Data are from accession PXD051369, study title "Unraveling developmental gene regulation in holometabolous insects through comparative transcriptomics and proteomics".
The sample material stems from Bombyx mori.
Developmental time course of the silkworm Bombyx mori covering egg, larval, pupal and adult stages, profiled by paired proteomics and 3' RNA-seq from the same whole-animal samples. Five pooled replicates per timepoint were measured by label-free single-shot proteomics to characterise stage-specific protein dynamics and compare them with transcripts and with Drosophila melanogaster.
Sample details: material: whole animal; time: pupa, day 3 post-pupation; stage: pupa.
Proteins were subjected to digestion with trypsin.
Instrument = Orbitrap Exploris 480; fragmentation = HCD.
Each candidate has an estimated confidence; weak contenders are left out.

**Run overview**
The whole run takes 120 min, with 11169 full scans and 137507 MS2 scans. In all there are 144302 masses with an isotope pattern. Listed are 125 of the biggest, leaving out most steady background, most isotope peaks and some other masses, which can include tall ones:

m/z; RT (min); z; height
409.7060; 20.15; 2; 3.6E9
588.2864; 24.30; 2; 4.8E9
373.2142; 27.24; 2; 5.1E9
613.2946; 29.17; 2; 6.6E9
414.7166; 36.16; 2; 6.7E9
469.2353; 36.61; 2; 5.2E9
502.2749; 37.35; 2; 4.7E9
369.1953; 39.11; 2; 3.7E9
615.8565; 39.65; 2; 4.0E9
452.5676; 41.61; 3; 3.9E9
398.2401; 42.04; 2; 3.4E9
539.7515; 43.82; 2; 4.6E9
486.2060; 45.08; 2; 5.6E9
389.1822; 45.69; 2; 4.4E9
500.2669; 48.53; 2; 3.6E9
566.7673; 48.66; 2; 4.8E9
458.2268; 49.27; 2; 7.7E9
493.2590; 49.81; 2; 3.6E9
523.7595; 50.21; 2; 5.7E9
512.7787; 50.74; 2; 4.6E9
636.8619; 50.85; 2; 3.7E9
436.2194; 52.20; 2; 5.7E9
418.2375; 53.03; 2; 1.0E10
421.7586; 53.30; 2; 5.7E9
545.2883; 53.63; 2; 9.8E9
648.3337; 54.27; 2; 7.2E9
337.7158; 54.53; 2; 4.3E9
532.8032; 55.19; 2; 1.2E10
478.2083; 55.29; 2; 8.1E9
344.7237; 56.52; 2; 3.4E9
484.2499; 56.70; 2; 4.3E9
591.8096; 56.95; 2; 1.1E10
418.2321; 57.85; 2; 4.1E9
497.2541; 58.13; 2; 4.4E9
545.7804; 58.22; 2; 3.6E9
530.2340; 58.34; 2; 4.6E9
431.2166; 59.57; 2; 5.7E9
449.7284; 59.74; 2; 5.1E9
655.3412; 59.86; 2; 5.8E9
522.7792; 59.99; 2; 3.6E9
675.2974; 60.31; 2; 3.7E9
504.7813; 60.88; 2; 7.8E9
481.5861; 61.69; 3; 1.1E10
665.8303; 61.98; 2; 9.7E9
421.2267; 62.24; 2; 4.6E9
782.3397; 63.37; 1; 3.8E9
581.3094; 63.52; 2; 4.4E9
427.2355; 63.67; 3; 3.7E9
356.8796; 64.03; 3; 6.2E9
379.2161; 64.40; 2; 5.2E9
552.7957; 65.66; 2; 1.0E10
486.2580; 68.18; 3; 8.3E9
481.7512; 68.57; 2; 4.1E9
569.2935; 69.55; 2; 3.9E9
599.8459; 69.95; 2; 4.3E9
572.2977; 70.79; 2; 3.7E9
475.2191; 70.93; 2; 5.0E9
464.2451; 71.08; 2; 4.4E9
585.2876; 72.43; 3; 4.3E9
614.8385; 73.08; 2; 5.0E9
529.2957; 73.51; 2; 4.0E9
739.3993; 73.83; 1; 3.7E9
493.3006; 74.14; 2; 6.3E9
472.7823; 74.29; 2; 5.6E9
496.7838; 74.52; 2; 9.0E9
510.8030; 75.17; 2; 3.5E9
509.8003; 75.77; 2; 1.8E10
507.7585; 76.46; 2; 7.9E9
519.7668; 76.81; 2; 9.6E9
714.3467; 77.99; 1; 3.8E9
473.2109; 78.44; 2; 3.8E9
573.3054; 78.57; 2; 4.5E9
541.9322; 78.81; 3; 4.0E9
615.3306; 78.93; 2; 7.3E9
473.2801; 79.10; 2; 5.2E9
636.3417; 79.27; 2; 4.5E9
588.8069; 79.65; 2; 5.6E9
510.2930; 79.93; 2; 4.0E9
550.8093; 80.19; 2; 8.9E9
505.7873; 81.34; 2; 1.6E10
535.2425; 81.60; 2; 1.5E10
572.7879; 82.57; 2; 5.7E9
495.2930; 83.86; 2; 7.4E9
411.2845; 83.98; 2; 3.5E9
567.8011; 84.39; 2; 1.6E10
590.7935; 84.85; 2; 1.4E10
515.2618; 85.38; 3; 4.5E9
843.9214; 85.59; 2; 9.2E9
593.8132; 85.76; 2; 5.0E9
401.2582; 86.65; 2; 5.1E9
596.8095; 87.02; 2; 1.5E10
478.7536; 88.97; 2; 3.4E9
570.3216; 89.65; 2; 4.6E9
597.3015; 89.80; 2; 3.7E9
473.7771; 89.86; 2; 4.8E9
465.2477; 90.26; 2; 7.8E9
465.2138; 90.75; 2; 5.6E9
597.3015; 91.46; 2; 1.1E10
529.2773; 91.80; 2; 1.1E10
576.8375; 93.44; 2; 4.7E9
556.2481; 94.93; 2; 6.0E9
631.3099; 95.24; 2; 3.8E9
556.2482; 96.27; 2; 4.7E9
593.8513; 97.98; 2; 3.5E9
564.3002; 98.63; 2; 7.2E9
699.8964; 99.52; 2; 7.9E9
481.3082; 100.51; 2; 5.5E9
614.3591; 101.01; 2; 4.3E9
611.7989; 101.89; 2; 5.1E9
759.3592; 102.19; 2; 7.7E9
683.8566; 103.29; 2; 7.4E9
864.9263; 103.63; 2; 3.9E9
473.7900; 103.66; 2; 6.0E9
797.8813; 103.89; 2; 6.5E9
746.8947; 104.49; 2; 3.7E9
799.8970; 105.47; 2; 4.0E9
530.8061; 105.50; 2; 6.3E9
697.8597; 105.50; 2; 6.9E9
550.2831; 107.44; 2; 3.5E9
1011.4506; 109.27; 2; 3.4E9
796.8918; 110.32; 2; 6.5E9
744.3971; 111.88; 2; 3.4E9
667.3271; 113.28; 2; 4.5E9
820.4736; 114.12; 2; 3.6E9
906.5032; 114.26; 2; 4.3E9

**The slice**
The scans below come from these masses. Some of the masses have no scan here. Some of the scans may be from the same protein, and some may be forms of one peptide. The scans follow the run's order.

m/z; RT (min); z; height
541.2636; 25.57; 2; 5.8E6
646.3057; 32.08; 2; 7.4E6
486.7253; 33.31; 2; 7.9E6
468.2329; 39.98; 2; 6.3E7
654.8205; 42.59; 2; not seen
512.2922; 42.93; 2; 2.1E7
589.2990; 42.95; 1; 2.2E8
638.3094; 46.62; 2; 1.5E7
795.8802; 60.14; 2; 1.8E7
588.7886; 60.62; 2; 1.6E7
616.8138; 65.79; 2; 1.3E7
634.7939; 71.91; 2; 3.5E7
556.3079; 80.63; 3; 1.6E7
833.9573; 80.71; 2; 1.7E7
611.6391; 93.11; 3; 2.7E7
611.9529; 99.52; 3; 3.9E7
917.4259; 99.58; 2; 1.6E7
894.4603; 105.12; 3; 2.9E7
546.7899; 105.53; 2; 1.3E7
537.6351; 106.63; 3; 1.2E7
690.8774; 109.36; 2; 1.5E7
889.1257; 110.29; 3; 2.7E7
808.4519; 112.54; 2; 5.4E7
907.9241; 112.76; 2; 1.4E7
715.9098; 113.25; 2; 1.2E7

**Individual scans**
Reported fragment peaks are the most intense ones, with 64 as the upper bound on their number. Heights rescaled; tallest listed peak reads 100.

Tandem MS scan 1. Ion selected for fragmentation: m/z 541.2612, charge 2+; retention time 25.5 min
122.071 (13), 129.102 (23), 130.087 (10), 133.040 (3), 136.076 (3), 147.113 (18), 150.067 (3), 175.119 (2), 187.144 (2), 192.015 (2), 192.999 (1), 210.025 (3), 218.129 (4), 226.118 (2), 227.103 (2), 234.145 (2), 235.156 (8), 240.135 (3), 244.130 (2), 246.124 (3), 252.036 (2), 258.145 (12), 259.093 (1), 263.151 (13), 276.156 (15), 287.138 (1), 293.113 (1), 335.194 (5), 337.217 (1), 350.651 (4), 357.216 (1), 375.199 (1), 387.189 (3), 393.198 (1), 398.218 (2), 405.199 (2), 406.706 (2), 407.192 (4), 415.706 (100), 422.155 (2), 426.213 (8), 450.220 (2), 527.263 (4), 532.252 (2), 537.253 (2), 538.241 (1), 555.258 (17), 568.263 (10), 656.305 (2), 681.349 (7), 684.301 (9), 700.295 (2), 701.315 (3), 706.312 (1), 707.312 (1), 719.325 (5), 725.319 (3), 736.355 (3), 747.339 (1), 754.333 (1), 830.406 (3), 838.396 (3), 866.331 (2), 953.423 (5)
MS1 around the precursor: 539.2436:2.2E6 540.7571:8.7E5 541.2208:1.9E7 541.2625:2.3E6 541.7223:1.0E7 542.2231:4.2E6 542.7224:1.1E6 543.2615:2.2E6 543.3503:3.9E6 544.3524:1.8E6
Call: KEGEKM(ox)SEK
Confidence: 65%
Other contenders: something else (35%)
Peak labels: 147.113 [y(1)], 276.156 [y(2)], 953.423 [y(8)], 258.145 [b(2)], 129.102 [y(1)-H2O], 130.087 [y(1)-NH3], 240.135 [b(2)-H2O]

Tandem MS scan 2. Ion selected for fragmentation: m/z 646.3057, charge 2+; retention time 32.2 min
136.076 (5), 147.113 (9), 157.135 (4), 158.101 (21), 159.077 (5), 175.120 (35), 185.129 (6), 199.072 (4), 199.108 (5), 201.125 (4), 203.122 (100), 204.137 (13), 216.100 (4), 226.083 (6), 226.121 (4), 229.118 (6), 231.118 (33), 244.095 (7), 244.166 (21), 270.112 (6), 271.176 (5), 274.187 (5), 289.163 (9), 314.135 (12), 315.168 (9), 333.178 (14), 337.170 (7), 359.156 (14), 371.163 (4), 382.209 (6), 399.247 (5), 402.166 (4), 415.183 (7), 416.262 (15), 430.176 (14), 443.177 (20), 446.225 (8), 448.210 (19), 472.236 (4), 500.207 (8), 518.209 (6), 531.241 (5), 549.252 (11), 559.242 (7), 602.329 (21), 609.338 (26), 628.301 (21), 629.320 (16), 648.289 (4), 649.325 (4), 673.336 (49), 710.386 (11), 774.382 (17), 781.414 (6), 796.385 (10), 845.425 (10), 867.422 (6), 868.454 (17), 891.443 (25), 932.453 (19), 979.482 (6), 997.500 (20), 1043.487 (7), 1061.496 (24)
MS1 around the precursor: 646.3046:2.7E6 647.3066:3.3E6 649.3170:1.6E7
Call: MVESATPQGM(ox)PK
Confidence: 99%
Peak labels: 147.113 [y(1)], 244.166 [y(2)], 673.336 [y(6)], 337.170 [y(6)++], 774.382 [y(7)], 845.425 [y(8)], 932.453 [y(9)], 1061.496 [y(10)], 231.118 [b(2)], 609.338 [y(6)-CH4SO], 710.386 [y(7)-CH4SO], 868.454 [y(9)-CH4SO], 997.500 [y(10)-CH4SO], 1043.487 [y(10)-H2O], 203.122 [a(2)], 430.176 [int PQGM(ox)]

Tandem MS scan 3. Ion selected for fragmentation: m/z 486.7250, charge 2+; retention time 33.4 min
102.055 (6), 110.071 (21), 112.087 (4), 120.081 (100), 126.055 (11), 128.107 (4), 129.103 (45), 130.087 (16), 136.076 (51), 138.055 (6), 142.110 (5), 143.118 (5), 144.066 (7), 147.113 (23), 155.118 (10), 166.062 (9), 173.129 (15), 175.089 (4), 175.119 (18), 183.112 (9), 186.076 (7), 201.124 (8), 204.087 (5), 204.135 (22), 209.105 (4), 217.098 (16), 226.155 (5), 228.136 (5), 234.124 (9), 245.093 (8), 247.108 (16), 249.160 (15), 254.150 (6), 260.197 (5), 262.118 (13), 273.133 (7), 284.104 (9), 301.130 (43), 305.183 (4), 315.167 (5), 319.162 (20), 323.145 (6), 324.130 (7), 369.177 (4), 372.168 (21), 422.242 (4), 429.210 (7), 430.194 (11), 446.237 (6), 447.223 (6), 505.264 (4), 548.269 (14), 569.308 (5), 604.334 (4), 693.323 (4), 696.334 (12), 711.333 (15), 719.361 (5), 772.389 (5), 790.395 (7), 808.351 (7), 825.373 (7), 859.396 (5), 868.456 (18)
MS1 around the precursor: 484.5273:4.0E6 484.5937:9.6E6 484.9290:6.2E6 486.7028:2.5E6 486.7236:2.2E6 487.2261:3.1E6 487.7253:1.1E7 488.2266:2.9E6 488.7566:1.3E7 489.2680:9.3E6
Call: FNYTQN(deam)GK
Confidence: 99%
Peak labels: 147.113 [y(1)], 204.135 [y(2)], 319.162 [y(3)], 447.223 [y(4)], 548.269 [y(5)], 711.333 [y(6)], 825.373 [y(7)], 262.118 [b(2)], 129.103 [y(1)-H2O], 130.087 [y(1)-NH3], 429.210 [y(4)-H2O], 430.194 [y(4)-NH3], 693.323 [y(6)-H2O], 808.351 [y(7)-NH3], 245.093 [b(2)-NH3], 234.124 [a(2)], 120.081 [Imm-F], 136.076 [Imm-Y]

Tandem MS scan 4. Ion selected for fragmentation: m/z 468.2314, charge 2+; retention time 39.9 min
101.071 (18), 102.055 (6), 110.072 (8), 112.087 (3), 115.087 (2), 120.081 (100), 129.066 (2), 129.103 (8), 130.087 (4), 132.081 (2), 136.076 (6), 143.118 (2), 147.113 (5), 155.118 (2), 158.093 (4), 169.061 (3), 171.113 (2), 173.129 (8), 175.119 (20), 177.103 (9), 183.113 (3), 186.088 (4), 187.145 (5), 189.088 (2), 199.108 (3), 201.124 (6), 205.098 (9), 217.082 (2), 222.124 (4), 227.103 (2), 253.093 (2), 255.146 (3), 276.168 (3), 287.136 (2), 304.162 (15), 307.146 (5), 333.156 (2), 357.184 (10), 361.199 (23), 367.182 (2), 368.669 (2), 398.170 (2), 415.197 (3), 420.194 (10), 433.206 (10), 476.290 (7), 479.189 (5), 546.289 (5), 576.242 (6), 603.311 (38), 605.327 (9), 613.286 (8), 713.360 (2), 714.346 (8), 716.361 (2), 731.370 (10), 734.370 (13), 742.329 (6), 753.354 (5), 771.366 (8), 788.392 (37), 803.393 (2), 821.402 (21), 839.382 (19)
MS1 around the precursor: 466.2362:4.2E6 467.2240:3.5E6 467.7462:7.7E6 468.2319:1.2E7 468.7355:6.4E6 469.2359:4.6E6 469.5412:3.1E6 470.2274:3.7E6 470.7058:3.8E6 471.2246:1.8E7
Call: FGQGLEER
Confidence: 99%
Peak labels: 175.119 [y(1)], 304.162 [y(2)], 433.206 [y(3)], 546.289 [y(4)], 603.311 [y(5)], 731.370 [y(6)], 788.392 [y(7)], 205.098 [b(2)], 333.156 [b(3)], 158.093 [y(1)-NH3], 287.136 [y(2)-NH3], 415.197 [y(3)-H2O], 713.360 [y(6)-H2O], 714.346 [y(6)-NH3], 357.184 [y(6)-H2O++], 771.366 [y(7)-NH3], 177.103 [a(2)], 143.118 [int GL-CO], 171.113 [int GL], 186.088 [int GQ], 101.071 [Imm-Q], 102.055 [Imm-E], 112.087 [Imm-R-NH3], 120.081 [Imm-F]

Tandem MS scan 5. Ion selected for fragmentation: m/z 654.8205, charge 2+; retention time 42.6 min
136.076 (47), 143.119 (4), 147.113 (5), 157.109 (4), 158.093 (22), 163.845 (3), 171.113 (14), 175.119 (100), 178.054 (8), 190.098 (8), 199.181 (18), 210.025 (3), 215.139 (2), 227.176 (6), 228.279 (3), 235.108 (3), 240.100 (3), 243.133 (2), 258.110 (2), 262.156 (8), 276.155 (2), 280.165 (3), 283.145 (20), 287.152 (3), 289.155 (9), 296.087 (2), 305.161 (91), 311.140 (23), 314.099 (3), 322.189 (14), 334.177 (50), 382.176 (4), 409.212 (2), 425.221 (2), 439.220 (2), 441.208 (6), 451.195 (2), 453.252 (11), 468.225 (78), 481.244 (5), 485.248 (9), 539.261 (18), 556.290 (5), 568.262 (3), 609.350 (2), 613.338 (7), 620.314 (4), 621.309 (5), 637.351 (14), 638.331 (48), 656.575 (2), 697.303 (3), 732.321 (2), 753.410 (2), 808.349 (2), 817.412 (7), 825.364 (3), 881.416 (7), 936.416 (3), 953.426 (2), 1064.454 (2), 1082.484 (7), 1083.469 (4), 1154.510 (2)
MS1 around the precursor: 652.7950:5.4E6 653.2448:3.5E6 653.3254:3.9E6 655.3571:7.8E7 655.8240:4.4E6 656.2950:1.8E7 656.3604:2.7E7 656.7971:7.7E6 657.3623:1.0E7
Call: LLEQQEEYEK
Confidence: 90%
Peak labels: 147.113 [y(1)], 276.155 [y(2)], 439.220 [y(3)], 568.262 [y(4)], 697.303 [y(5)], 825.364 [y(6)], 953.426 [y(7)], 227.176 [b(2)], 808.349 [y(6)-NH3], 1064.454 [y(8)-H2O], 199.181 [a(2)], 136.076 [Imm-Y]

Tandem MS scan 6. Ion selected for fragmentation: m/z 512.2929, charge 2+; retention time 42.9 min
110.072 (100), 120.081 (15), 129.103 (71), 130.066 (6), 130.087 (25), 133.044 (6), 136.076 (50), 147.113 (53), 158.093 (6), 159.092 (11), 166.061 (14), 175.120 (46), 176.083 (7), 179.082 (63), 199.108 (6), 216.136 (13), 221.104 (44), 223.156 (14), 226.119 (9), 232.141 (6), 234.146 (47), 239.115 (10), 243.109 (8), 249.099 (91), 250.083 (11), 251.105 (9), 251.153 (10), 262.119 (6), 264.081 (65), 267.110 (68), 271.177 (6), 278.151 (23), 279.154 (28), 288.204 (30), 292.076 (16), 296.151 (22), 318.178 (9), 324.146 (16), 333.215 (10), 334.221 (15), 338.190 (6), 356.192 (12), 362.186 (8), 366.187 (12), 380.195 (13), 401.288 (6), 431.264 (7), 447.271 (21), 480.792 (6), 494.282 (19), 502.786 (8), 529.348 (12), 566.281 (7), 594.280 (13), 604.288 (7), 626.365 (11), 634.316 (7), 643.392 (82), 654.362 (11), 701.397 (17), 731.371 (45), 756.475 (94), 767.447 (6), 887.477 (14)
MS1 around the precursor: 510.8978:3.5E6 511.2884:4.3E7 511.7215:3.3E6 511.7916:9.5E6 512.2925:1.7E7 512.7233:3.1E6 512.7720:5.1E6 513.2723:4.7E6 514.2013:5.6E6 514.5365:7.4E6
Call: EHINQILR picked at isotope +1
Confidence: 99%
Peak labels: 175.120 [y(1)], 288.204 [y(2)], 401.288 [y(3)], 529.348 [y(4)], 643.392 [y(5)], 756.475 [y(6)], 447.271 [y(7)++], 267.110 [b(2)], 380.195 [b(3)], 158.093 [y(1)-NH3], 271.177 [y(2)-NH3], 626.365 [y(5)-NH3], 249.099 [b(2)-H2O], 362.186 [b(3)-H2O], 604.288 [b(5)-H2O], 239.115 [a(2)], 502.786 [parent-H2O++], 223.156 [int HI-CO], 243.109 [int NQ], 251.153 [int HI], 356.192 [int INQ], 110.072 [Imm-H]

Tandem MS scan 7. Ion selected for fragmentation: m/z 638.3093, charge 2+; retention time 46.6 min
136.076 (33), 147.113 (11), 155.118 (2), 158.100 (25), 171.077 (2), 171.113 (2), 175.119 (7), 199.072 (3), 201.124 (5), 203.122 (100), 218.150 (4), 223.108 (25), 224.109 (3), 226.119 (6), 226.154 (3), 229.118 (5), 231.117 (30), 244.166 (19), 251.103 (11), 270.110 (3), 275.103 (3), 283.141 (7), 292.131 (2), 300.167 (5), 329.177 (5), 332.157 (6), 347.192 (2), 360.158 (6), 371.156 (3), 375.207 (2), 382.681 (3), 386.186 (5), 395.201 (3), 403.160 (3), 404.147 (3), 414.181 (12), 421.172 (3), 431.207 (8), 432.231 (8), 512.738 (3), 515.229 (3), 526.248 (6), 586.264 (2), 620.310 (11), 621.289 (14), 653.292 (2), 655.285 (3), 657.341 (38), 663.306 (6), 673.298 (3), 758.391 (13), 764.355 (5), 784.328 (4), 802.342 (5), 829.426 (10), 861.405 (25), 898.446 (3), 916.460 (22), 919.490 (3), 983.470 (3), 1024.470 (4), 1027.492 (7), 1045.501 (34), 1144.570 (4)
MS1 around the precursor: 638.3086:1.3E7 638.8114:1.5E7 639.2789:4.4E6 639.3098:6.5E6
Relative to scan 2, the neutral mass is about 15.99 Da lighter. Recurring here: that scan's b(2), y(1) and y(2). Shifted by that mass, divided by the ion's charge: that scan's y(6) to 657.341, y(6)++ to 329.177, y(7) to 758.391, y(8) to 829.426, y(9) to 916.460.
Call: MVESATPQGMPK
Confidence: 99%
Peak labels: 147.113 [y(1)], 244.166 [y(2)], 375.207 [y(3)], 432.231 [y(4)], 657.341 [y(6)], 329.177 [y(6)++], 758.391 [y(7)], 829.426 [y(8)], 916.460 [y(9)], 1045.501 [y(10)], 1144.570 [y(11)], 231.117 [b(2)], 360.158 [b(3)], 226.154 [y(2)-H2O], 898.446 [y(9)-H2O], 1027.492 [y(10)-H2O], 203.122 [a(2)], 201.124 [int VE-CO], 226.119 [int PQ], 229.118 [int VE], 283.141 [int PQG], 414.181 [int PQGM]

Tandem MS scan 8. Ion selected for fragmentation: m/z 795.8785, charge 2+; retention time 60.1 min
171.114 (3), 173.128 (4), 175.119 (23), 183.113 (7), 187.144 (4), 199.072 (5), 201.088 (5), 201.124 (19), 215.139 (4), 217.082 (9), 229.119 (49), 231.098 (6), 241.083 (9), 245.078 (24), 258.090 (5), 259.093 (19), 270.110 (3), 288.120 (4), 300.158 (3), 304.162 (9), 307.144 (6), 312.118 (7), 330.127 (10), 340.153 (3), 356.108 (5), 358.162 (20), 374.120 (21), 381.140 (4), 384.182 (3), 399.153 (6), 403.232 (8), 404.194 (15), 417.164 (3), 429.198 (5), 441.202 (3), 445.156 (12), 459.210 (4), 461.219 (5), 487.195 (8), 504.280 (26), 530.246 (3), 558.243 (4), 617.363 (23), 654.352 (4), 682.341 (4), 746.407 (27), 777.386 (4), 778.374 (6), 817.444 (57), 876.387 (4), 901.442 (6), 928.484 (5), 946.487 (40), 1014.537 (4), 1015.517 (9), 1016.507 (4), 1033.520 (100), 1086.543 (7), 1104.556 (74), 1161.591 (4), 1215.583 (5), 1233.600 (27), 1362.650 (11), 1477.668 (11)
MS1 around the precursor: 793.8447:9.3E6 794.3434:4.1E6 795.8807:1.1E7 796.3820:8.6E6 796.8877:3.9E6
Call: LDEEASEAEITVER
Confidence: 99%
Peak labels: 175.119 [y(1)], 304.162 [y(2)], 403.232 [y(3)], 504.280 [y(4)], 617.363 [y(5)], 746.407 [y(6)], 817.444 [y(7)], 946.487 [y(8)], 1033.520 [y(9)], 1104.556 [y(10)], 1233.600 [y(11)], 1362.650 [y(12)], 1477.668 [y(13)], 229.119 [b(2)], 358.162 [b(3)], 558.243 [b(5)], 928.484 [y(8)-H2O], 1015.517 [y(9)-H2O], 1086.543 [y(10)-H2O], 1215.583 [y(11)-H2O], 340.153 [b(3)-H2O], 201.124 [a(2)], 530.246 [a(5)], 187.144 [int IT-CO], 199.072 [int SE-H2O], 201.088 [int EA], 215.139 [int IT], 217.082 [int SE], 231.098 [int EE-CO], 241.083 [int EE-H2O], 245.078 [int DE], 259.093 [int EE], 270.110 [int EAS-H2O], 288.120 [int EAS], 356.108 [int DEE-H2O], 374.120 [int DEE], 417.164 [int EEAS], 445.156 [int DEEA]

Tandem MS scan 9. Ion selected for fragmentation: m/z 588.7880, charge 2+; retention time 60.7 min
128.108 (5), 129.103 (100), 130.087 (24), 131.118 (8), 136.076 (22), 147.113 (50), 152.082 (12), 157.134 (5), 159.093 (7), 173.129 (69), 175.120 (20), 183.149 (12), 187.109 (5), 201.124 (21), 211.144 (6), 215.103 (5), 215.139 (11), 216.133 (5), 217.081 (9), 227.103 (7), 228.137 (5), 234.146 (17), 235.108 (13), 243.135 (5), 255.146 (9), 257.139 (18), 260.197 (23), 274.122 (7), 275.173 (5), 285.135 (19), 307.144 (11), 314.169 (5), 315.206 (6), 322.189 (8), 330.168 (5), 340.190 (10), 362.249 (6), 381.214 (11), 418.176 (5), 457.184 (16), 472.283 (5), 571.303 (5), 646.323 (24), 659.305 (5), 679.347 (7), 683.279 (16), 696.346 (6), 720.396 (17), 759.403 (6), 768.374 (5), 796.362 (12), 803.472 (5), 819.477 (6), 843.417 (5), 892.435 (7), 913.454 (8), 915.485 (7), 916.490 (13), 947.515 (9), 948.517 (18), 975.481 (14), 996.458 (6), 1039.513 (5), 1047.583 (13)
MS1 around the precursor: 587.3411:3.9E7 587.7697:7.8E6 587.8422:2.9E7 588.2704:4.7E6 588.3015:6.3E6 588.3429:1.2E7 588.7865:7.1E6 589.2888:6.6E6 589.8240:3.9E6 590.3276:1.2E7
Call: HFGDPEIFSK
Confidence: 99%
Peak labels: 147.113 [y(1)], 234.146 [y(2)], 381.214 [y(3)], 720.396 [y(6)], 892.435 [y(8)], 1039.513 [y(9)], 285.135 [b(2)], 457.184 [b(4)], 683.279 [b(6)], 796.362 [b(7)], 129.103 [y(1)-H2O], 130.087 [y(1)-NH3], 216.133 [y(2)-H2O], 257.139 [a(2)], 768.374 [a(7)], 340.190 [int PEI]

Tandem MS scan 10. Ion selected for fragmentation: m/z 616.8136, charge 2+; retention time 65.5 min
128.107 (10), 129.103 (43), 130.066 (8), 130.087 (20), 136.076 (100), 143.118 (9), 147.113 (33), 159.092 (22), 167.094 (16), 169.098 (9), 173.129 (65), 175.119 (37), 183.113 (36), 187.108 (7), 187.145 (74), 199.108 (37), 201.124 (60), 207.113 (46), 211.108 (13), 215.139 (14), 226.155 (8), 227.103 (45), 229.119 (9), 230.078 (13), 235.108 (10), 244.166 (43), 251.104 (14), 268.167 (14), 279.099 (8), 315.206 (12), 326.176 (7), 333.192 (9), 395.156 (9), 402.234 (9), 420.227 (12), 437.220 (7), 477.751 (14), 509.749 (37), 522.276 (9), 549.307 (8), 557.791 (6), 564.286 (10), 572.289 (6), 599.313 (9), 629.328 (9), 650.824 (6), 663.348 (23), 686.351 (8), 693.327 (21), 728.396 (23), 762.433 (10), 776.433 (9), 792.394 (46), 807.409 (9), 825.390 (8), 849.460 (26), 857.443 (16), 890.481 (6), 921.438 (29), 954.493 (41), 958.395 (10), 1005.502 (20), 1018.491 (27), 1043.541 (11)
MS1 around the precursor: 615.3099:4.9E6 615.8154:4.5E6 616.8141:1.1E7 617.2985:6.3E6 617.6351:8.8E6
Call: TIPEVEEM(ox)LR
Confidence: 99%
Peak labels: 175.119 [y(1)], 564.286 [y(4)], 693.327 [y(5)], 792.394 [y(6)], 921.438 [y(7)], 1018.491 [y(8)], 509.749 [y(8)++], 215.139 [b(2)], 629.328 [y(5)-CH4SO], 728.396 [y(6)-CH4SO], 857.443 [y(7)-CH4SO], 954.493 [y(8)-CH4SO], 477.751 [y(8)-CH4SO++], 187.145 [a(2)]

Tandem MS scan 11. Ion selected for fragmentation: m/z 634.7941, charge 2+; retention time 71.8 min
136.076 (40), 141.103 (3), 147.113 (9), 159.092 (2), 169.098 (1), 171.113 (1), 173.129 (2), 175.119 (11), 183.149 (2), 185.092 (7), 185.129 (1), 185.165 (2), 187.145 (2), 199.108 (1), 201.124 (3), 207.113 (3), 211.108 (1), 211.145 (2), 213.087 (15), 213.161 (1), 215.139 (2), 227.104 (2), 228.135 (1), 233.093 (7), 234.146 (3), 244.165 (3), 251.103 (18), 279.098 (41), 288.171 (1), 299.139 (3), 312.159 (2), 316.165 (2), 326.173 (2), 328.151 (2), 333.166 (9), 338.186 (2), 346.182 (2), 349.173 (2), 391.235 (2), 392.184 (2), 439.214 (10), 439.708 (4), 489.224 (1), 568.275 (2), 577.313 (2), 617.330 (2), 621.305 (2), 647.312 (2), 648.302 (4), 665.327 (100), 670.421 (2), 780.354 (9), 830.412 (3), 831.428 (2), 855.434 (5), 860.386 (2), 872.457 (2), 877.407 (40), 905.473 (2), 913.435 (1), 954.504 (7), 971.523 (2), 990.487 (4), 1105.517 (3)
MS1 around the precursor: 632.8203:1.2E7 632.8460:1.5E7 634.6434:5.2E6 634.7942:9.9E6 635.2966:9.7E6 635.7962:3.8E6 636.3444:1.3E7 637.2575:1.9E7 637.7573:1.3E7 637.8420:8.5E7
Call: YDLPDPETYR
Confidence: 99%
Peak labels: 175.119 [y(1)], 338.186 [y(2)], 568.275 [y(4)], 665.327 [y(5)], 333.166 [y(5)++], 780.354 [y(6)], 877.407 [y(7)], 990.487 [y(8)], 1105.517 [y(9)], 279.098 [b(2)], 392.184 [b(3)], 647.312 [y(5)-H2O], 648.302 [y(5)-NH3], 860.386 [y(7)-NH3], 251.103 [a(2)], 183.149 [int LP-CO], 185.092 [int PD-CO], 199.108 [int PE-CO], 211.145 [int LP], 213.087 [int PD], 227.104 [int PE], 326.173 [int DLP], 328.151 [int PET], 136.076 [Imm-Y]

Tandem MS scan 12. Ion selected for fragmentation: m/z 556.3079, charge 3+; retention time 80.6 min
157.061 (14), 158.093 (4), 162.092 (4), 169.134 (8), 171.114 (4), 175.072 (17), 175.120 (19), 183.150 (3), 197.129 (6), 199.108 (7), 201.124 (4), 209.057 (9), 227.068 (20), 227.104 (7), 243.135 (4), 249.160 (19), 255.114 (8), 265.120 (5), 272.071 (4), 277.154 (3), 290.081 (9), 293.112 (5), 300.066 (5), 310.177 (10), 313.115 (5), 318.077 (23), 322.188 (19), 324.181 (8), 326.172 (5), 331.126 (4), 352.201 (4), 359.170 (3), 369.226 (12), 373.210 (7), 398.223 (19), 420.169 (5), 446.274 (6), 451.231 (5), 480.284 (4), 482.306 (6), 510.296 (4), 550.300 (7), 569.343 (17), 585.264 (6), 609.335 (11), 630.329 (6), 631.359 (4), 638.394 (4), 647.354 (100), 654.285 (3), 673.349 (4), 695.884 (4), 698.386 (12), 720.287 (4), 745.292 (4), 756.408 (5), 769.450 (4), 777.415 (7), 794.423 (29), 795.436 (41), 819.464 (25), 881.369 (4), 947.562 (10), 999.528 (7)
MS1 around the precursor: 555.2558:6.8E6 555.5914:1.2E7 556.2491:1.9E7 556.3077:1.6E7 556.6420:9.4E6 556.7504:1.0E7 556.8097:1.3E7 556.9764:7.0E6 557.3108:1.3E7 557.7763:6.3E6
Call: LYENSIKPLEGLYK
Confidence: 99%
Peak labels: 310.177 [y(2)], 480.284 [y(4)], 609.335 [y(5)], 819.464 [y(7)], 947.562 [y(8)], 631.359 [y(11)++], 695.884 [y(12)++], 777.415 [y(13)++], 277.154 [b(2)], 249.160 [a(2)], 550.300 [parent-H2O+++]
Probable co-eluting peptide: LGFPESLPPR (2+), giving 171.114 [b(2)], 175.120 [y(1)], 369.226 [y(3)], 482.306 [y(4)], 569.343 [y(5)], 698.386 [y(6)], 795.436 [y(7)], 999.528 [y(9)]

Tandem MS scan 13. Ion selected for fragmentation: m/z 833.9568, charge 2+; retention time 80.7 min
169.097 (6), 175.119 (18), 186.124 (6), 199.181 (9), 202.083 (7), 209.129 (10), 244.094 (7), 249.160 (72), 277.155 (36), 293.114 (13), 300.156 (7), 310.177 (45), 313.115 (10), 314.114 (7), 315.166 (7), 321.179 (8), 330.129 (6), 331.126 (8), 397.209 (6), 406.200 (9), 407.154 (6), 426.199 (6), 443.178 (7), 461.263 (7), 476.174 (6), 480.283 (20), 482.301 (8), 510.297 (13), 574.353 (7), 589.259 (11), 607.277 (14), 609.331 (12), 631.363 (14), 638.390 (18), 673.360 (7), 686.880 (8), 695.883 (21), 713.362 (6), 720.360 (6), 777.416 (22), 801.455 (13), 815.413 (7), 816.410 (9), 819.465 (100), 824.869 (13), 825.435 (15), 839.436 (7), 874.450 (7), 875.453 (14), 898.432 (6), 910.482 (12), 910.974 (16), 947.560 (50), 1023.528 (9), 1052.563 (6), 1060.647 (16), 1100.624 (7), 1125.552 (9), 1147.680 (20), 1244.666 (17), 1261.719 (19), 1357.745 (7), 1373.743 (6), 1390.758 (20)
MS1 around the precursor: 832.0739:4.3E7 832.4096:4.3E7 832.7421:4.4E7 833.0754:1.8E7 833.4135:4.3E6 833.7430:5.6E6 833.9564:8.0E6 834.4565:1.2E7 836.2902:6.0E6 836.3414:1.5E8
Same neutral mass as scan 12, at another charge and at about the same time. The peaks in common include scan 12's y(2), y(4), y(5), y(7), y(8), y(11)++, y(12)++ and y(13)++.
Call: LYENSIKPLEGLYK
Confidence: 99%
Peak labels: 310.177 [y(2)], 480.283 [y(4)], 609.331 [y(5)], 819.465 [y(7)], 947.560 [y(8)], 1060.647 [y(9)], 1147.680 [y(10)], 1261.719 [y(11)], 631.363 [y(11)++], 1390.758 [y(12)], 695.883 [y(12)++], 777.416 [y(13)++], 277.155 [b(2)], 406.200 [b(3)], 607.277 [b(5)], 720.360 [b(6)], 1244.666 [b(11)], 1357.745 [b(12)], 801.455 [y(7)-H2O], 1373.743 [y(12)-NH3], 686.880 [y(12)-H2O++], 589.259 [b(5)-H2O], 249.160 [a(2)], 825.435 [parent-NH3++], 202.083 [int NS], 244.094 [int EN], 293.114 [int YE], 300.156 [int LEG], 313.115 [int ENS-H2O], 315.166 [int NSI], 331.126 [int ENS], 397.209 [int PLEG], 510.297 [int PLEGL], 673.360 [int PLEGLY]

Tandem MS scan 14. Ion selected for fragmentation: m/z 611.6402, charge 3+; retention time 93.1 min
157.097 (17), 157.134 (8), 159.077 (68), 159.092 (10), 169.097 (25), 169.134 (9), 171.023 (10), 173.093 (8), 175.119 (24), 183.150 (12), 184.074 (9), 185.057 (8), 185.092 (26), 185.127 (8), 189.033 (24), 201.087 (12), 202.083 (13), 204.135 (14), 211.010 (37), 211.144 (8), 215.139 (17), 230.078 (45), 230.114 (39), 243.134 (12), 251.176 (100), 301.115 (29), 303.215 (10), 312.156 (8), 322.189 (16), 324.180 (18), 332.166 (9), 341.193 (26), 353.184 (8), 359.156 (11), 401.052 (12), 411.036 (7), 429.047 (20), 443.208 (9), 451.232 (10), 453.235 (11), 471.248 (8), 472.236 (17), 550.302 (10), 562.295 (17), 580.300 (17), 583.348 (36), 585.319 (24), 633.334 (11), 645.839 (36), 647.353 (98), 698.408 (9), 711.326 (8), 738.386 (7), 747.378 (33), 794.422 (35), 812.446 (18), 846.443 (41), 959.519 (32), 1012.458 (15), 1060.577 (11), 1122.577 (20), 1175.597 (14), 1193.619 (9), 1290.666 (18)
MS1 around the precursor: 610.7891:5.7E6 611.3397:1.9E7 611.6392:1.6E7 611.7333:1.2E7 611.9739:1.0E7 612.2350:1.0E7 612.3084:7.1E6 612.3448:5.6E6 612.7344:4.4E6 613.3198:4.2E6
Call: TGAEPSPAYFNILMHGK
Confidence: 99%
Peak labels: 204.135 [y(2)], 341.193 [y(3)], 472.236 [y(4)], 585.319 [y(5)], 698.408 [y(6)], 812.446 [y(7)], 959.519 [y(8)], 1122.577 [y(9)], 1193.619 [y(10)], 1290.666 [y(11)], 645.839 [y(11)++], 159.077 [b(2)], 230.114 [b(3)], 359.156 [b(4)], 711.326 [b(8)], 353.184 [int PSPA]

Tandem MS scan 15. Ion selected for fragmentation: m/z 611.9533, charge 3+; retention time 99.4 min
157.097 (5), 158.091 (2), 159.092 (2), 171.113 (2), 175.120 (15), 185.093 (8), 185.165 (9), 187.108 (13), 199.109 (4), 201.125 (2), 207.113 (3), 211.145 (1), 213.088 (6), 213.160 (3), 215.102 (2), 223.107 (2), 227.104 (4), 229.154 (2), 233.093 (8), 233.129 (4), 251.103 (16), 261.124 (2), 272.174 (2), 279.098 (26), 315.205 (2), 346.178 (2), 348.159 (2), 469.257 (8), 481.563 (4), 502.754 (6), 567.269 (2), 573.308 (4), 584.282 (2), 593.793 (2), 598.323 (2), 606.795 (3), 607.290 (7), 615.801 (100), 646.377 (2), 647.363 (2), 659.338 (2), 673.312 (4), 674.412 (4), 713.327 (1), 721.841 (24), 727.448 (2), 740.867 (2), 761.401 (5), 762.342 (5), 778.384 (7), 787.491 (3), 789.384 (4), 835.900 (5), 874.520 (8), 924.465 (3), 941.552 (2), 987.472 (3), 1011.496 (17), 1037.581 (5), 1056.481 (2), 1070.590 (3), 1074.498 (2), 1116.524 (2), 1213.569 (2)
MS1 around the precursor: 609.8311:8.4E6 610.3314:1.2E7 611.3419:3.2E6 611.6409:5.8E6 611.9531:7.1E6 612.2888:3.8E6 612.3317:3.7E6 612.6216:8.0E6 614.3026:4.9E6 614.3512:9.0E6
Compared with scan 11, this peptide measures about 565.26 Da heavier. Shared peaks include scan 11's b(2) and y(1). Moved by the same mass, divided by the ion's charge: that scan's y(5)++ to 615.801 (y(9)++ here).
Call: YDLPDPETYRDFFR
Confidence: 99%
Peak labels: 175.120 [y(1)], 469.257 [y(3)], 584.282 [y(4)], 502.754 [y(7)++], 567.269 [y(8)++], 615.801 [y(9)++], 673.312 [y(10)++], 721.841 [y(11)++], 481.563 [y(11)+++], 778.384 [y(12)++], 835.900 [y(13)++], 279.098 [b(2)], 158.091 [y(1)-NH3], 987.472 [y(7)-NH3], 1116.524 [y(8)-NH3], 1213.569 [y(9)-NH3], 606.795 [y(9)-H2O++], 607.290 [y(9)-NH3++], 713.327 [y(11)-NH3++], 251.103 [a(2)], 199.109 [int PE-CO], 211.145 [int LP], 213.088 [int PD], 227.104 [int PE], 762.342 [int PETYRD]
Probable co-eluting peptide: SPYSLC(cam)LLIR (2+), giving 185.093 [b(2)], 348.159 [b(3)], 787.491 [y(6)], 874.520 [y(7)], 1037.581 [y(8)]

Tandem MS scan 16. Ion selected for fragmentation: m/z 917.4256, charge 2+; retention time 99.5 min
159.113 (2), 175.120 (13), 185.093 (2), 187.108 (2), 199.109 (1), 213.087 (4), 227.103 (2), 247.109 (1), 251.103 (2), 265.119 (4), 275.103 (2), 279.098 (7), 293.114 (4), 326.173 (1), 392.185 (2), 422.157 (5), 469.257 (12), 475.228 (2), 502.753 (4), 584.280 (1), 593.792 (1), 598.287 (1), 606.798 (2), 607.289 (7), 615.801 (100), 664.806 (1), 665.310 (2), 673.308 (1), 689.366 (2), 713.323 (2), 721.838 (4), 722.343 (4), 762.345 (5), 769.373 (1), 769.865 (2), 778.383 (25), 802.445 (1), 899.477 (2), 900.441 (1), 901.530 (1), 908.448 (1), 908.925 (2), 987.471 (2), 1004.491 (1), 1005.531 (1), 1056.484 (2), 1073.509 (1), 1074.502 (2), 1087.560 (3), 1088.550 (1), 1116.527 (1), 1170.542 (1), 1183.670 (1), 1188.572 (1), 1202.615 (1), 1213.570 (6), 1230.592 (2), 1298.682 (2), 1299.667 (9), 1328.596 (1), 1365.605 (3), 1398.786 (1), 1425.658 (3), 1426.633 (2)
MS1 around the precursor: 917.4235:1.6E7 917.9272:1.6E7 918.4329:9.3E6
The same neutral mass as scan 15, at another charge and at about the same time. Recurring here: that scan's y(1), y(3), y(4), y(7)++, y(9)++, y(10)++, y(11)++ and y(12)++.
Call: YDLPDPETYRDFFR
Confidence: 99%
Peak labels: 175.120 [y(1)], 469.257 [y(3)], 584.280 [y(4)], 1004.491 [y(7)], 502.753 [y(7)++], 1230.592 [y(9)], 615.801 [y(9)++], 673.308 [y(10)++], 721.838 [y(11)++], 778.383 [y(12)++], 279.098 [b(2)], 392.185 [b(3)], 1365.605 [b(11)], 987.471 [y(7)-NH3], 1213.570 [y(9)-NH3], 606.798 [y(9)-H2O++], 607.289 [y(9)-NH3++], 1328.596 [y(10)-NH3], 664.806 [y(10)-NH3++], 1425.658 [y(11)-NH3], 713.323 [y(11)-NH3++], 769.373 [y(12)-H2O++], 769.865 [y(12)-NH3++], 251.103 [a(2)], 185.093 [int PD-CO], 199.109 [int PE-CO], 213.087 [int PD], 227.103 [int PE], 247.109 [int TY-H2O], 265.119 [int TY], 326.173 [int DLP], 762.345 [int PETYRD], 665.310 [y(10)-NH3++ M+1], 722.343 [y(11)++ M+1]

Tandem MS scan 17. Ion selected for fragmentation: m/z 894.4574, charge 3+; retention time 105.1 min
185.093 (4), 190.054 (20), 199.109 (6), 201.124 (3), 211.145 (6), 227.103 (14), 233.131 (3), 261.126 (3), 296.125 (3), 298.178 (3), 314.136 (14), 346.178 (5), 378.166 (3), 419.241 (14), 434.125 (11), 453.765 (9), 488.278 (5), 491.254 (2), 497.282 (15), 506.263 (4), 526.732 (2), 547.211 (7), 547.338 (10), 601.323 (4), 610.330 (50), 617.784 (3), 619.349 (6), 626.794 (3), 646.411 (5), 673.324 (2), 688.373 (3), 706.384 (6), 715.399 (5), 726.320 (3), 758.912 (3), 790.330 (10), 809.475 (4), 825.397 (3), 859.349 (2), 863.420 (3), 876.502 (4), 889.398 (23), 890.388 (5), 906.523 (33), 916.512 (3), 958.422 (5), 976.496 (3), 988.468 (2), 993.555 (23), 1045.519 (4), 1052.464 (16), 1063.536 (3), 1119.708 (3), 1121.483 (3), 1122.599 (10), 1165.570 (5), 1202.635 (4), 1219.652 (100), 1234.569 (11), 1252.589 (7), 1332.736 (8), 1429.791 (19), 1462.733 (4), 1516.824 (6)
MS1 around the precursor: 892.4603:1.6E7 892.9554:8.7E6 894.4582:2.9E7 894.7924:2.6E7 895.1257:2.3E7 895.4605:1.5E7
Call: (ac)-M(ox)EDLKDVYLSPLPESPYVKPFR
Confidence: 99%
Peak labels: 419.241 [y(3)], 547.338 [y(4)], 646.411 [y(5)], 809.475 [y(6)], 906.523 [y(7)], 453.765 [y(7)++], 993.555 [y(8)], 497.282 [y(8)++], 1122.599 [y(9)], 1219.652 [y(10)], 610.330 [y(10)++], 1332.736 [y(11)], 1429.791 [y(12)], 715.399 [y(12)++], 1516.824 [y(13)], 758.912 [y(13)++], 190.054 [b(1)], 434.125 [b(3)], 547.211 [b(4)], 790.330 [b(6)], 889.398 [b(7)], 1052.464 [b(8)], 526.732 [b(8)++], 1252.589 [b(10)], 626.794 [b(10)++], 488.278 [y(8)-H2O++], 1202.635 [y(10)-NH3], 601.323 [y(10)-H2O++], 825.397 [b(7)-CH4SO], 988.468 [b(8)-CH4SO], 1234.569 [b(10)-H2O], 617.784 [b(10)-H2O++], 185.093 [int SP], 199.109 [int PE-CO], 201.124 [int LS], 211.145 [int PL], 227.103 [int PE], 233.131 [int PY-CO], 261.126 [int PY], 296.125 [int PES-H2O], 298.178 [int LSP], 314.136 [int PES], 378.166 [int DVY], 491.254 [int DVYL], 506.263 [int KDVY], 673.324 [int PESPYV]

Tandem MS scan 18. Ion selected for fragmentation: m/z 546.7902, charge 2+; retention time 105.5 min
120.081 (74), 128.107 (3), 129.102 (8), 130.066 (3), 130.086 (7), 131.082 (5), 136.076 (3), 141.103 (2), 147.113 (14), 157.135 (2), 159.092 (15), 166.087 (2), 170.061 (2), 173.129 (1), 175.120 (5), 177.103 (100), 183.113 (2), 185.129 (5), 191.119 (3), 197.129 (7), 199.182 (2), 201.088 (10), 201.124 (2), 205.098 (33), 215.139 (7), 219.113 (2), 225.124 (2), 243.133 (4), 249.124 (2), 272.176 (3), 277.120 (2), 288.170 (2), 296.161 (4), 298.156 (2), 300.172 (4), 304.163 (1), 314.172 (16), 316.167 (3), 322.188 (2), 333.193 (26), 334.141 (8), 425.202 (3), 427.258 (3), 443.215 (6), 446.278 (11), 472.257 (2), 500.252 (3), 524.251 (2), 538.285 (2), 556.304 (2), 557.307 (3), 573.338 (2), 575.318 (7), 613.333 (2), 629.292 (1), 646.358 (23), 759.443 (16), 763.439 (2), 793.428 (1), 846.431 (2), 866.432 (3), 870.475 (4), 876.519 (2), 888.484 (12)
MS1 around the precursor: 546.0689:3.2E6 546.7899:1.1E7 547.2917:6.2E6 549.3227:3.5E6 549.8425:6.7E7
Call: GFEIAELWK
Confidence: 99%
Peak labels: 147.113 [y(1)], 333.193 [y(2)], 446.278 [y(3)], 575.318 [y(4)], 646.358 [y(5)], 759.443 [y(6)], 888.484 [y(7)], 205.098 [b(2)], 334.141 [b(3)], 129.102 [y(1)-H2O], 130.086 [y(1)-NH3], 316.167 [y(2)-NH3], 557.307 [y(4)-H2O], 870.475 [y(7)-H2O], 500.252 [b(5)-H2O], 629.292 [b(6)-H2O], 177.103 [a(2)], 157.135 [int IA-CO], 185.129 [int IA], 201.088 [int AE], 215.139 [int EI-CO], 225.124 [int EI-H2O], 243.133 [int EI], 249.124 [int FE-CO], 272.176 [int LW-CO], 277.120 [int FE], 296.161 [int EIA-H2O], 300.172 [int LW], 314.172 [int EIA], 427.258 [int IAEL], 443.215 [int EIAE], 120.081 [Imm-F], 159.092 [Imm-W]

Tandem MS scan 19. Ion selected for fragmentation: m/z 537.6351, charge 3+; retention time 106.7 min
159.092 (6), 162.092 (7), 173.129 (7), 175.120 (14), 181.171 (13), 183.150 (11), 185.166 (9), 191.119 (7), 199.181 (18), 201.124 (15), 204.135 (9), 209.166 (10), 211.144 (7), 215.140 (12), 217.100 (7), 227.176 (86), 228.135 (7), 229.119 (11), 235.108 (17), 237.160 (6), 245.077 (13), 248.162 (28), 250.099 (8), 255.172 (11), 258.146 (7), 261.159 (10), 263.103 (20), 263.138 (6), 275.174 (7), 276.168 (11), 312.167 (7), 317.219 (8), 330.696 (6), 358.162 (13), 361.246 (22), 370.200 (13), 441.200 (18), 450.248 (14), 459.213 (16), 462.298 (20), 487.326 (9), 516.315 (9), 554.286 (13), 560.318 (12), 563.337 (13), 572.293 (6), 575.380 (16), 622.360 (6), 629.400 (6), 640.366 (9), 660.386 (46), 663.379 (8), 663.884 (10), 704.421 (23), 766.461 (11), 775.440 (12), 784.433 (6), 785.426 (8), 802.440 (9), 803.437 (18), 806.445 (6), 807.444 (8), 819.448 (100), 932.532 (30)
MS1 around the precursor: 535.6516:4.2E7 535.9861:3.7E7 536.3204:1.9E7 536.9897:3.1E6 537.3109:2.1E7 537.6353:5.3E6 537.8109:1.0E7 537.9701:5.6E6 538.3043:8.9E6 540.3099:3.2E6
Call: FDLVQELHILQQK
Confidence: 90%
Peak labels: 275.174 [y(2)], 516.315 [y(4)], 629.400 [y(5)], 766.461 [y(6)], 263.103 [b(2)], 258.146 [y(2)-NH3], 560.318 [y(9)-NH3++], 235.108 [a(2)]

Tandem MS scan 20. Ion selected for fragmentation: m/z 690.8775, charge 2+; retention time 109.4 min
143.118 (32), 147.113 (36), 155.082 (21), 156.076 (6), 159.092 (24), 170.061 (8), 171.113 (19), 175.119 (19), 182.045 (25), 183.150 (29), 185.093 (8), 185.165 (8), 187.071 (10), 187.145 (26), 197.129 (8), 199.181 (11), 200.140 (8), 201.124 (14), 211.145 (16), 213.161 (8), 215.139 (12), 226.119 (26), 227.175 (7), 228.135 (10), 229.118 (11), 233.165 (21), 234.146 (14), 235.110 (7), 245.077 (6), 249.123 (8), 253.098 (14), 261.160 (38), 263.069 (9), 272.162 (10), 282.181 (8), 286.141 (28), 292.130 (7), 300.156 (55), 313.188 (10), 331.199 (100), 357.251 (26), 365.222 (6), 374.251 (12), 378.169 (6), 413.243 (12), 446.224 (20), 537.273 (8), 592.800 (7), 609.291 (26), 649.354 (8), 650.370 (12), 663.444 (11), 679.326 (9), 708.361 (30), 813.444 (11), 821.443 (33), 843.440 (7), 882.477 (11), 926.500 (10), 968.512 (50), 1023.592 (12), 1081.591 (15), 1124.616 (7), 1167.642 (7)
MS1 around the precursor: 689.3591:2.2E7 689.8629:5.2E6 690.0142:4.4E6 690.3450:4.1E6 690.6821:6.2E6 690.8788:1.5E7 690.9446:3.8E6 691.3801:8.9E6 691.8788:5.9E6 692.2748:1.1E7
Call: ADIIFLVYDPSK
Confidence: 99%
Peak labels: 147.113 [y(1)], 234.146 [y(2)], 331.199 [y(3)], 446.224 [y(4)], 609.291 [y(5)], 708.361 [y(6)], 821.443 [y(7)], 968.512 [y(8)], 1081.591 [y(9)], 187.071 [b(2)], 300.156 [b(3)], 413.243 [b(4)], 313.188 [y(3)-H2O], 272.162 [a(3)], 378.169 [int VYD]

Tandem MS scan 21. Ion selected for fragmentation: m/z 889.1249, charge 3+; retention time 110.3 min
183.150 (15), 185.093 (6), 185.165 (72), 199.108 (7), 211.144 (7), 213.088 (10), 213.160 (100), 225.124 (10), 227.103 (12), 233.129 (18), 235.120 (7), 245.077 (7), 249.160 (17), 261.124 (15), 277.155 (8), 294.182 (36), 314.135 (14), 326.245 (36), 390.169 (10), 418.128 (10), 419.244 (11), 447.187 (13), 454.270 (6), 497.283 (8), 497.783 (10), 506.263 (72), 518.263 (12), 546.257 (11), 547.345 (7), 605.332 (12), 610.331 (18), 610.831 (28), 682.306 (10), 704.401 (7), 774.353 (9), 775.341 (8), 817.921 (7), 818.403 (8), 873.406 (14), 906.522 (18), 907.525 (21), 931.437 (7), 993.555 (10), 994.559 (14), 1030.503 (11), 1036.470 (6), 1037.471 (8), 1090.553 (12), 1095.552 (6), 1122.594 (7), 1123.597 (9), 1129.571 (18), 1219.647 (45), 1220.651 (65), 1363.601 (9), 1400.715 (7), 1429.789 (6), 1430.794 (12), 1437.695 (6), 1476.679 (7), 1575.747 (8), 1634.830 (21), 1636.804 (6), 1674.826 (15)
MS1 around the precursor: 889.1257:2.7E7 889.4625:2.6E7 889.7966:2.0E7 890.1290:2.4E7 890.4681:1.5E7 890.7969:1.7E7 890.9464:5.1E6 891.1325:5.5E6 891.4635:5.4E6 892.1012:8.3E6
Compared with scan 17, the neutral mass is about 16.00 Da lighter. Shared peaks include scan 17's y(4), y(7), y(8), y(8)++, y(9), y(10), y(10)++ and y(12). Moved by the same mass: that scan's b(3) to 418.128, b(7) to 873.406, b(8) to 1036.470.
Call: (ac)-MEDLKDVYLSPLPESPYVKPFR
Confidence: 90%
Peak labels: 419.244 [y(3)], 547.345 [y(4)], 906.522 [y(7)], 993.555 [y(8)], 497.283 [y(8)++], 1122.594 [y(9)], 1219.647 [y(10)], 610.331 [y(10)++], 1429.789 [y(12)], 418.128 [b(3)], 873.406 [b(7)], 1036.470 [b(8)], 907.525 [y(7) M+1], 1123.597 [y(9) M+1], 1220.651 [y(10) M+1]

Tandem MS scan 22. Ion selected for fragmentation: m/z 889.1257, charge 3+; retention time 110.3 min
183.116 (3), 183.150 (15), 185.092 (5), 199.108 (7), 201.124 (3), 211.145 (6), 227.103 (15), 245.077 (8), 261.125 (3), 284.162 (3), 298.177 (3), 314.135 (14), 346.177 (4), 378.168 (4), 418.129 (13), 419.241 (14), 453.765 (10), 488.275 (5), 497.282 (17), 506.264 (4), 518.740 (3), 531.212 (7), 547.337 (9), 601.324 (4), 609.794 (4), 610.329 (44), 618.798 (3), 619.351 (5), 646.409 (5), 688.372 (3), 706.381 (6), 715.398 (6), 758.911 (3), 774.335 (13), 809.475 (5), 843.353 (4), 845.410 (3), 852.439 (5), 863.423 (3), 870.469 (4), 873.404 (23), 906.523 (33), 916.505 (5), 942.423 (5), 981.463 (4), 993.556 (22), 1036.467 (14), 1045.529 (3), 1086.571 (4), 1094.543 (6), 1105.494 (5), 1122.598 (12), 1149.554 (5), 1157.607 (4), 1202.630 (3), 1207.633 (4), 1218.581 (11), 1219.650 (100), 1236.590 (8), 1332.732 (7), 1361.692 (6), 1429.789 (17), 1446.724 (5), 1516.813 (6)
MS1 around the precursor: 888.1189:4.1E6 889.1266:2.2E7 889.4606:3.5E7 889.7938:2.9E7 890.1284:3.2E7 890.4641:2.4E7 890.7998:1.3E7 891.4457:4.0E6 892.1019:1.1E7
Same precursor as scan 21 and at about the same time. The peaks in common include scan 21's y(4), y(7), y(8), y(8)++, y(9), y(10), y(10)++ and y(12).
Call: (ac)-MEDLKDVYLSPLPESPYVKPFR
Confidence: 99%
Peak labels: 419.241 [y(3)], 547.337 [y(4)], 646.409 [y(5)], 809.475 [y(6)], 906.523 [y(7)], 453.765 [y(7)++], 993.556 [y(8)], 497.282 [y(8)++], 1122.598 [y(9)], 1219.650 [y(10)], 610.329 [y(10)++], 1332.732 [y(11)], 1429.789 [y(12)], 715.398 [y(12)++], 1516.813 [y(13)], 758.911 [y(13)++], 418.129 [b(3)], 531.212 [b(4)], 774.335 [b(6)], 873.404 [b(7)], 1036.467 [b(8)], 518.740 [b(8)++], 1149.554 [b(9)], 1236.590 [b(10)], 618.798 [b(10)++], 1446.724 [b(12)], 488.275 [y(8)-H2O++], 1202.630 [y(10)-NH3], 601.324 [y(10)-H2O++], 1218.581 [b(10)-H2O], 609.794 [b(10)-H2O++], 845.410 [a(7)], 183.150 [int PL-CO], 185.092 [int SP], 199.108 [int PE-CO], 201.124 [int LS], 211.145 [int PL], 227.103 [int PE], 245.077 [int ED], 261.125 [int PY], 298.177 [int LSP], 314.135 [int PES], 378.168 [int DVY], 506.264 [int KDVY]

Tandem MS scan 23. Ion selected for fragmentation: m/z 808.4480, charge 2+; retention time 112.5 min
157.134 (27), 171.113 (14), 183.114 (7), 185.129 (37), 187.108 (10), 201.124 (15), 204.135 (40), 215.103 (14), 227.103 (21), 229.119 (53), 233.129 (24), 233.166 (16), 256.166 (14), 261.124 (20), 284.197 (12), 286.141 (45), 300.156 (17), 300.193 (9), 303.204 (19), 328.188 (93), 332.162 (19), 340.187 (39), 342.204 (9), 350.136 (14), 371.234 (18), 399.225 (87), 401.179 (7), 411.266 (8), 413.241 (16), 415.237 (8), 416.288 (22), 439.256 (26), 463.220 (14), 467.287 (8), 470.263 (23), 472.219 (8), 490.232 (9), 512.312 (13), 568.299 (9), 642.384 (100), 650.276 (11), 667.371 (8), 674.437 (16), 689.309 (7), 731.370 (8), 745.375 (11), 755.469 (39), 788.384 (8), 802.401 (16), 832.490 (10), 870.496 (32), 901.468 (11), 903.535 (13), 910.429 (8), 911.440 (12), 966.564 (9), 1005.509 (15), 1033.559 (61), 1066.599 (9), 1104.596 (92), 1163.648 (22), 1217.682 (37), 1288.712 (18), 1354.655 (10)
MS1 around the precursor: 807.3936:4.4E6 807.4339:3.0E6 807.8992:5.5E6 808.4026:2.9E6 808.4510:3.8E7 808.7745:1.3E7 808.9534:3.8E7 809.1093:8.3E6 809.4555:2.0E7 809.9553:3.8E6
Call: LDVAIAYDLPELVGK
Confidence: 90%
Peak labels: 204.135 [y(2)], 303.204 [y(3)], 416.288 [y(4)], 642.384 [y(6)], 755.469 [y(7)], 870.496 [y(8)], 1033.559 [y(9)], 1104.596 [y(10)], 1217.682 [y(11)], 1288.712 [y(12)], 229.119 [b(2)], 328.188 [b(3)], 399.225 [b(4)], 512.312 [b(5)], 187.108 [y(2)-NH3], 201.124 [a(2)], 300.193 [a(3)], 157.134 [int AI-CO], 171.113 [int VA], 185.129 [int AI], 215.103 [int DV], 227.103 [int PE], 256.166 [int AIA], 284.197 [int VAI], 286.141 [int DVA], 340.187 [int LPE], 342.204 [int ELV], 350.136 [int AYD], 439.256 [int PELV], 463.220 [int IAYD]

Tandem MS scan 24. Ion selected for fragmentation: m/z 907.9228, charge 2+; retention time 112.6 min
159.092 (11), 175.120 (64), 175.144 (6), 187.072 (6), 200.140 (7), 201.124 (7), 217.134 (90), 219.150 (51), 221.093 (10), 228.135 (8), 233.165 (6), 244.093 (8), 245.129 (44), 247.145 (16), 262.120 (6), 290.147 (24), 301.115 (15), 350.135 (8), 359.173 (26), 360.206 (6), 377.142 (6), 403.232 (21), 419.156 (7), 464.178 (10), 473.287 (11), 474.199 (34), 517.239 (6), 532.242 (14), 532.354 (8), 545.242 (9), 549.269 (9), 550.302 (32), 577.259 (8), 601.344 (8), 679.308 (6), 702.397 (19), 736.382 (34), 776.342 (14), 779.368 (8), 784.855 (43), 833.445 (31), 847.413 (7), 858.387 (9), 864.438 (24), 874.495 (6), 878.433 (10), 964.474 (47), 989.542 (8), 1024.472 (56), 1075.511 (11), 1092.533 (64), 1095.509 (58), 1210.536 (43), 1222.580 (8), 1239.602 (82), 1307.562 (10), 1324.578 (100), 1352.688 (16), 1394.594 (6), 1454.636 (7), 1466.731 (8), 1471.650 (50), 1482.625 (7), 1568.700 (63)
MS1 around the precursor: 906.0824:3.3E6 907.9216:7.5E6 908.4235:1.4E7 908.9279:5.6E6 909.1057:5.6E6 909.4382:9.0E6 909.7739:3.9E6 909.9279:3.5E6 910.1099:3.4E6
Call: VFPFNDAC(cam)QWFIDR
Confidence: 99%
Peak labels: 175.120 [y(1)], 290.147 [y(2)], 403.232 [y(3)], 550.302 [y(4)], 736.382 [y(5)], 864.438 [y(6)], 1024.472 [y(7)], 1095.509 [y(8)], 1210.536 [y(9)], 1324.578 [y(10)], 1471.650 [y(11)], 1568.700 [y(12)], 784.855 [y(12)++], 858.387 [y(13)++], 247.145 [b(2)], 847.413 [y(6)-NH3], 1307.562 [y(10)-NH3], 776.342 [y(12)-NH3++], 1394.594 [b(11)-H2O], 219.150 [a(2)], 187.072 [int DA], 217.134 [int FP-CO], 245.129 [int FP], 262.120 [int FN], 301.115 [int NDA], 359.173 [int PFN], 474.199 [int PFND], 545.242 [int PFNDA], 159.092 [Imm-W]

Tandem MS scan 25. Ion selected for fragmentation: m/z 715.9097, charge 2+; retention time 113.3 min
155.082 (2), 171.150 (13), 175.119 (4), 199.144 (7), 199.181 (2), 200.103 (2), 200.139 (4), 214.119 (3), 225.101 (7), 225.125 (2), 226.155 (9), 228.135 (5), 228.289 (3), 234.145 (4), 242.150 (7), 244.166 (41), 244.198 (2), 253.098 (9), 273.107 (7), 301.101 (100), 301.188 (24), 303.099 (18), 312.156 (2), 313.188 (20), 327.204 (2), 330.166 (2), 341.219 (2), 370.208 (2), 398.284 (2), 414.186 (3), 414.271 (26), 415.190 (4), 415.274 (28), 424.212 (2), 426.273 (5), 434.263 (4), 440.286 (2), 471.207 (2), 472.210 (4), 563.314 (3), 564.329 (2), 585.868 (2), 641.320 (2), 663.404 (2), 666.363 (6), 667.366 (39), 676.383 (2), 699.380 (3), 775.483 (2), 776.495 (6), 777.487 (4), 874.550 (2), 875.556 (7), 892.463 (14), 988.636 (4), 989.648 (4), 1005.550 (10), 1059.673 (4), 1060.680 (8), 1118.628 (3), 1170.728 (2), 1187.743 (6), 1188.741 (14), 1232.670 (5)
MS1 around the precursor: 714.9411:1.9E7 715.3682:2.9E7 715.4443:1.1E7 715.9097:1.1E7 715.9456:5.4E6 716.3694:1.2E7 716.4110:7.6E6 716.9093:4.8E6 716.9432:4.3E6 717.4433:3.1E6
Call: VVNLISELESISK
Confidence: 99%
Peak labels: 234.145 [y(2)], 434.263 [y(4)], 563.314 [y(5)], 676.383 [y(6)], 892.463 [y(8)], 1005.550 [y(9)], 1118.628 [y(10)], 1232.670 [y(11)], 666.363 [y(12)++], 199.144 [b(2)], 313.188 [b(3)], 426.273 [b(4)], 171.150 [a(2)]

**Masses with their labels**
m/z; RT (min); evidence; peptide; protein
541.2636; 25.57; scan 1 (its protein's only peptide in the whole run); KEGEKM(ox)SEK (uncertain); Transposase (A0A8R2R362), if the peptide is right (rests on one peptide)
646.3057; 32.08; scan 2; MVESATPQGM(ox)PK; Dynamin-type G domain-containing protein (A0A8R2C8T2)
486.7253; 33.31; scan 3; FNYTQN(deam)GK; Uridine diphosphate glucose pyrophosphatase NUDT14 (A0A8R2M7W0)
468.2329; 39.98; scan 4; FGQGLEER; Dynamin-type G domain-containing protein (A0A8R2C8T2)
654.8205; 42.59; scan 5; LLEQQEEYEK; Uncharacterized protein (A0A8R2QWQ3)
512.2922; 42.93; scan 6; EHINQILR picked at isotope +1; Dynamin-type G domain-containing protein (A0A8R2C8T2)
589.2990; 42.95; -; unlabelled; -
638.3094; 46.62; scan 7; MVESATPQGMPK; Dynamin-type G domain-containing protein (A0A8R2C8T2)
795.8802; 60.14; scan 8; LDEEASEAEITVER; Dynamin-type G domain-containing protein (A0A8R2C8T2)
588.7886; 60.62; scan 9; HFGDPEIFSK; Dynamin-type G domain-containing protein (A0A8R2C8T2)
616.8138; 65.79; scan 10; TIPEVEEM(ox)LR; Uridine diphosphate glucose pyrophosphatase NUDT14 (A0A8R2M7W0)
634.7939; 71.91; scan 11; YDLPDPETYR; Dynamin-type G domain-containing protein (A0A8R2C8T2)
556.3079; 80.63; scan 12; LYENSIKPLEGLYK; Dynamin-type G domain-containing protein (A0A8R2C8T2)
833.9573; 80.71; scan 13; LYENSIKPLEGLYK; Dynamin-type G domain-containing protein (A0A8R2C8T2)
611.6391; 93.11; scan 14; TGAEPSPAYFNILMHGK; Dynamin-type G domain-containing protein (A0A8R2C8T2)
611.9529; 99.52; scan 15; YDLPDPETYRDFFR; Dynamin-type G domain-containing protein (A0A8R2C8T2)
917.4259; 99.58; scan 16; YDLPDPETYRDFFR; Dynamin-type G domain-containing protein (A0A8R2C8T2)
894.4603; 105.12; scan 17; (ac)-M(ox)EDLKDVYLSPLPESPYVKPFR; Uridine diphosphate glucose pyrophosphatase NUDT14 (A0A8R2M7W0)
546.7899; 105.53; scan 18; GFEIAELWK; Uncharacterized protein (A0A8R2QWQ3)
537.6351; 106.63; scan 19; FDLVQELHILQQK; Uncharacterized protein (A0A8R2QWQ3)
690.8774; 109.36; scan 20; ADIIFLVYDPSK; Dynamin-type G domain-containing protein (A0A8R2C8T2)
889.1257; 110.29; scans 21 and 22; (ac)-MEDLKDVYLSPLPESPYVKPFR; Uridine diphosphate glucose pyrophosphatase NUDT14 (A0A8R2M7W0)
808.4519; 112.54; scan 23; LDVAIAYDLPELVGK; Dynamin-type G domain-containing protein (A0A8R2C8T2)
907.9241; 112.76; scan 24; VFPFNDAC(cam)QWFIDR; Dynamin-type G domain-containing protein (A0A8R2C8T2)
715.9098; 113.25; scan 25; VVNLISELESISK; Uncharacterized protein (A0A8R2QWQ3)

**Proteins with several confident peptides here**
- Scans 2, 4, 6, 7, 8, 9, 11, 12, 13, 14, 15, 16, 20, 23 and 24: 12 peptides of Dynamin-type G domain-containing protein (A0A8R2C8T2). These scans cover residues 387-408, 420-433, 441-450, 482-498, 520-527, 559-584, 748-761, 786-800 and 804-815 of its 816 residues.
- Scans 3, 10, 17, 21 and 22: 3 peptides of Uridine diphosphate glucose pyrophosphatase NUDT14 (101741144, A0A8R2M7W0). These scans cover residues 1-30 and 174-183 of its 211 residues.
- Scans 5, 18, 19 and 25: 4 peptides of Uncharacterized protein (A0A8R2QWQ3). These scans cover residues 663-675, 2241-2253, 2350-2358 and 2456-2465 of its 2890 residues.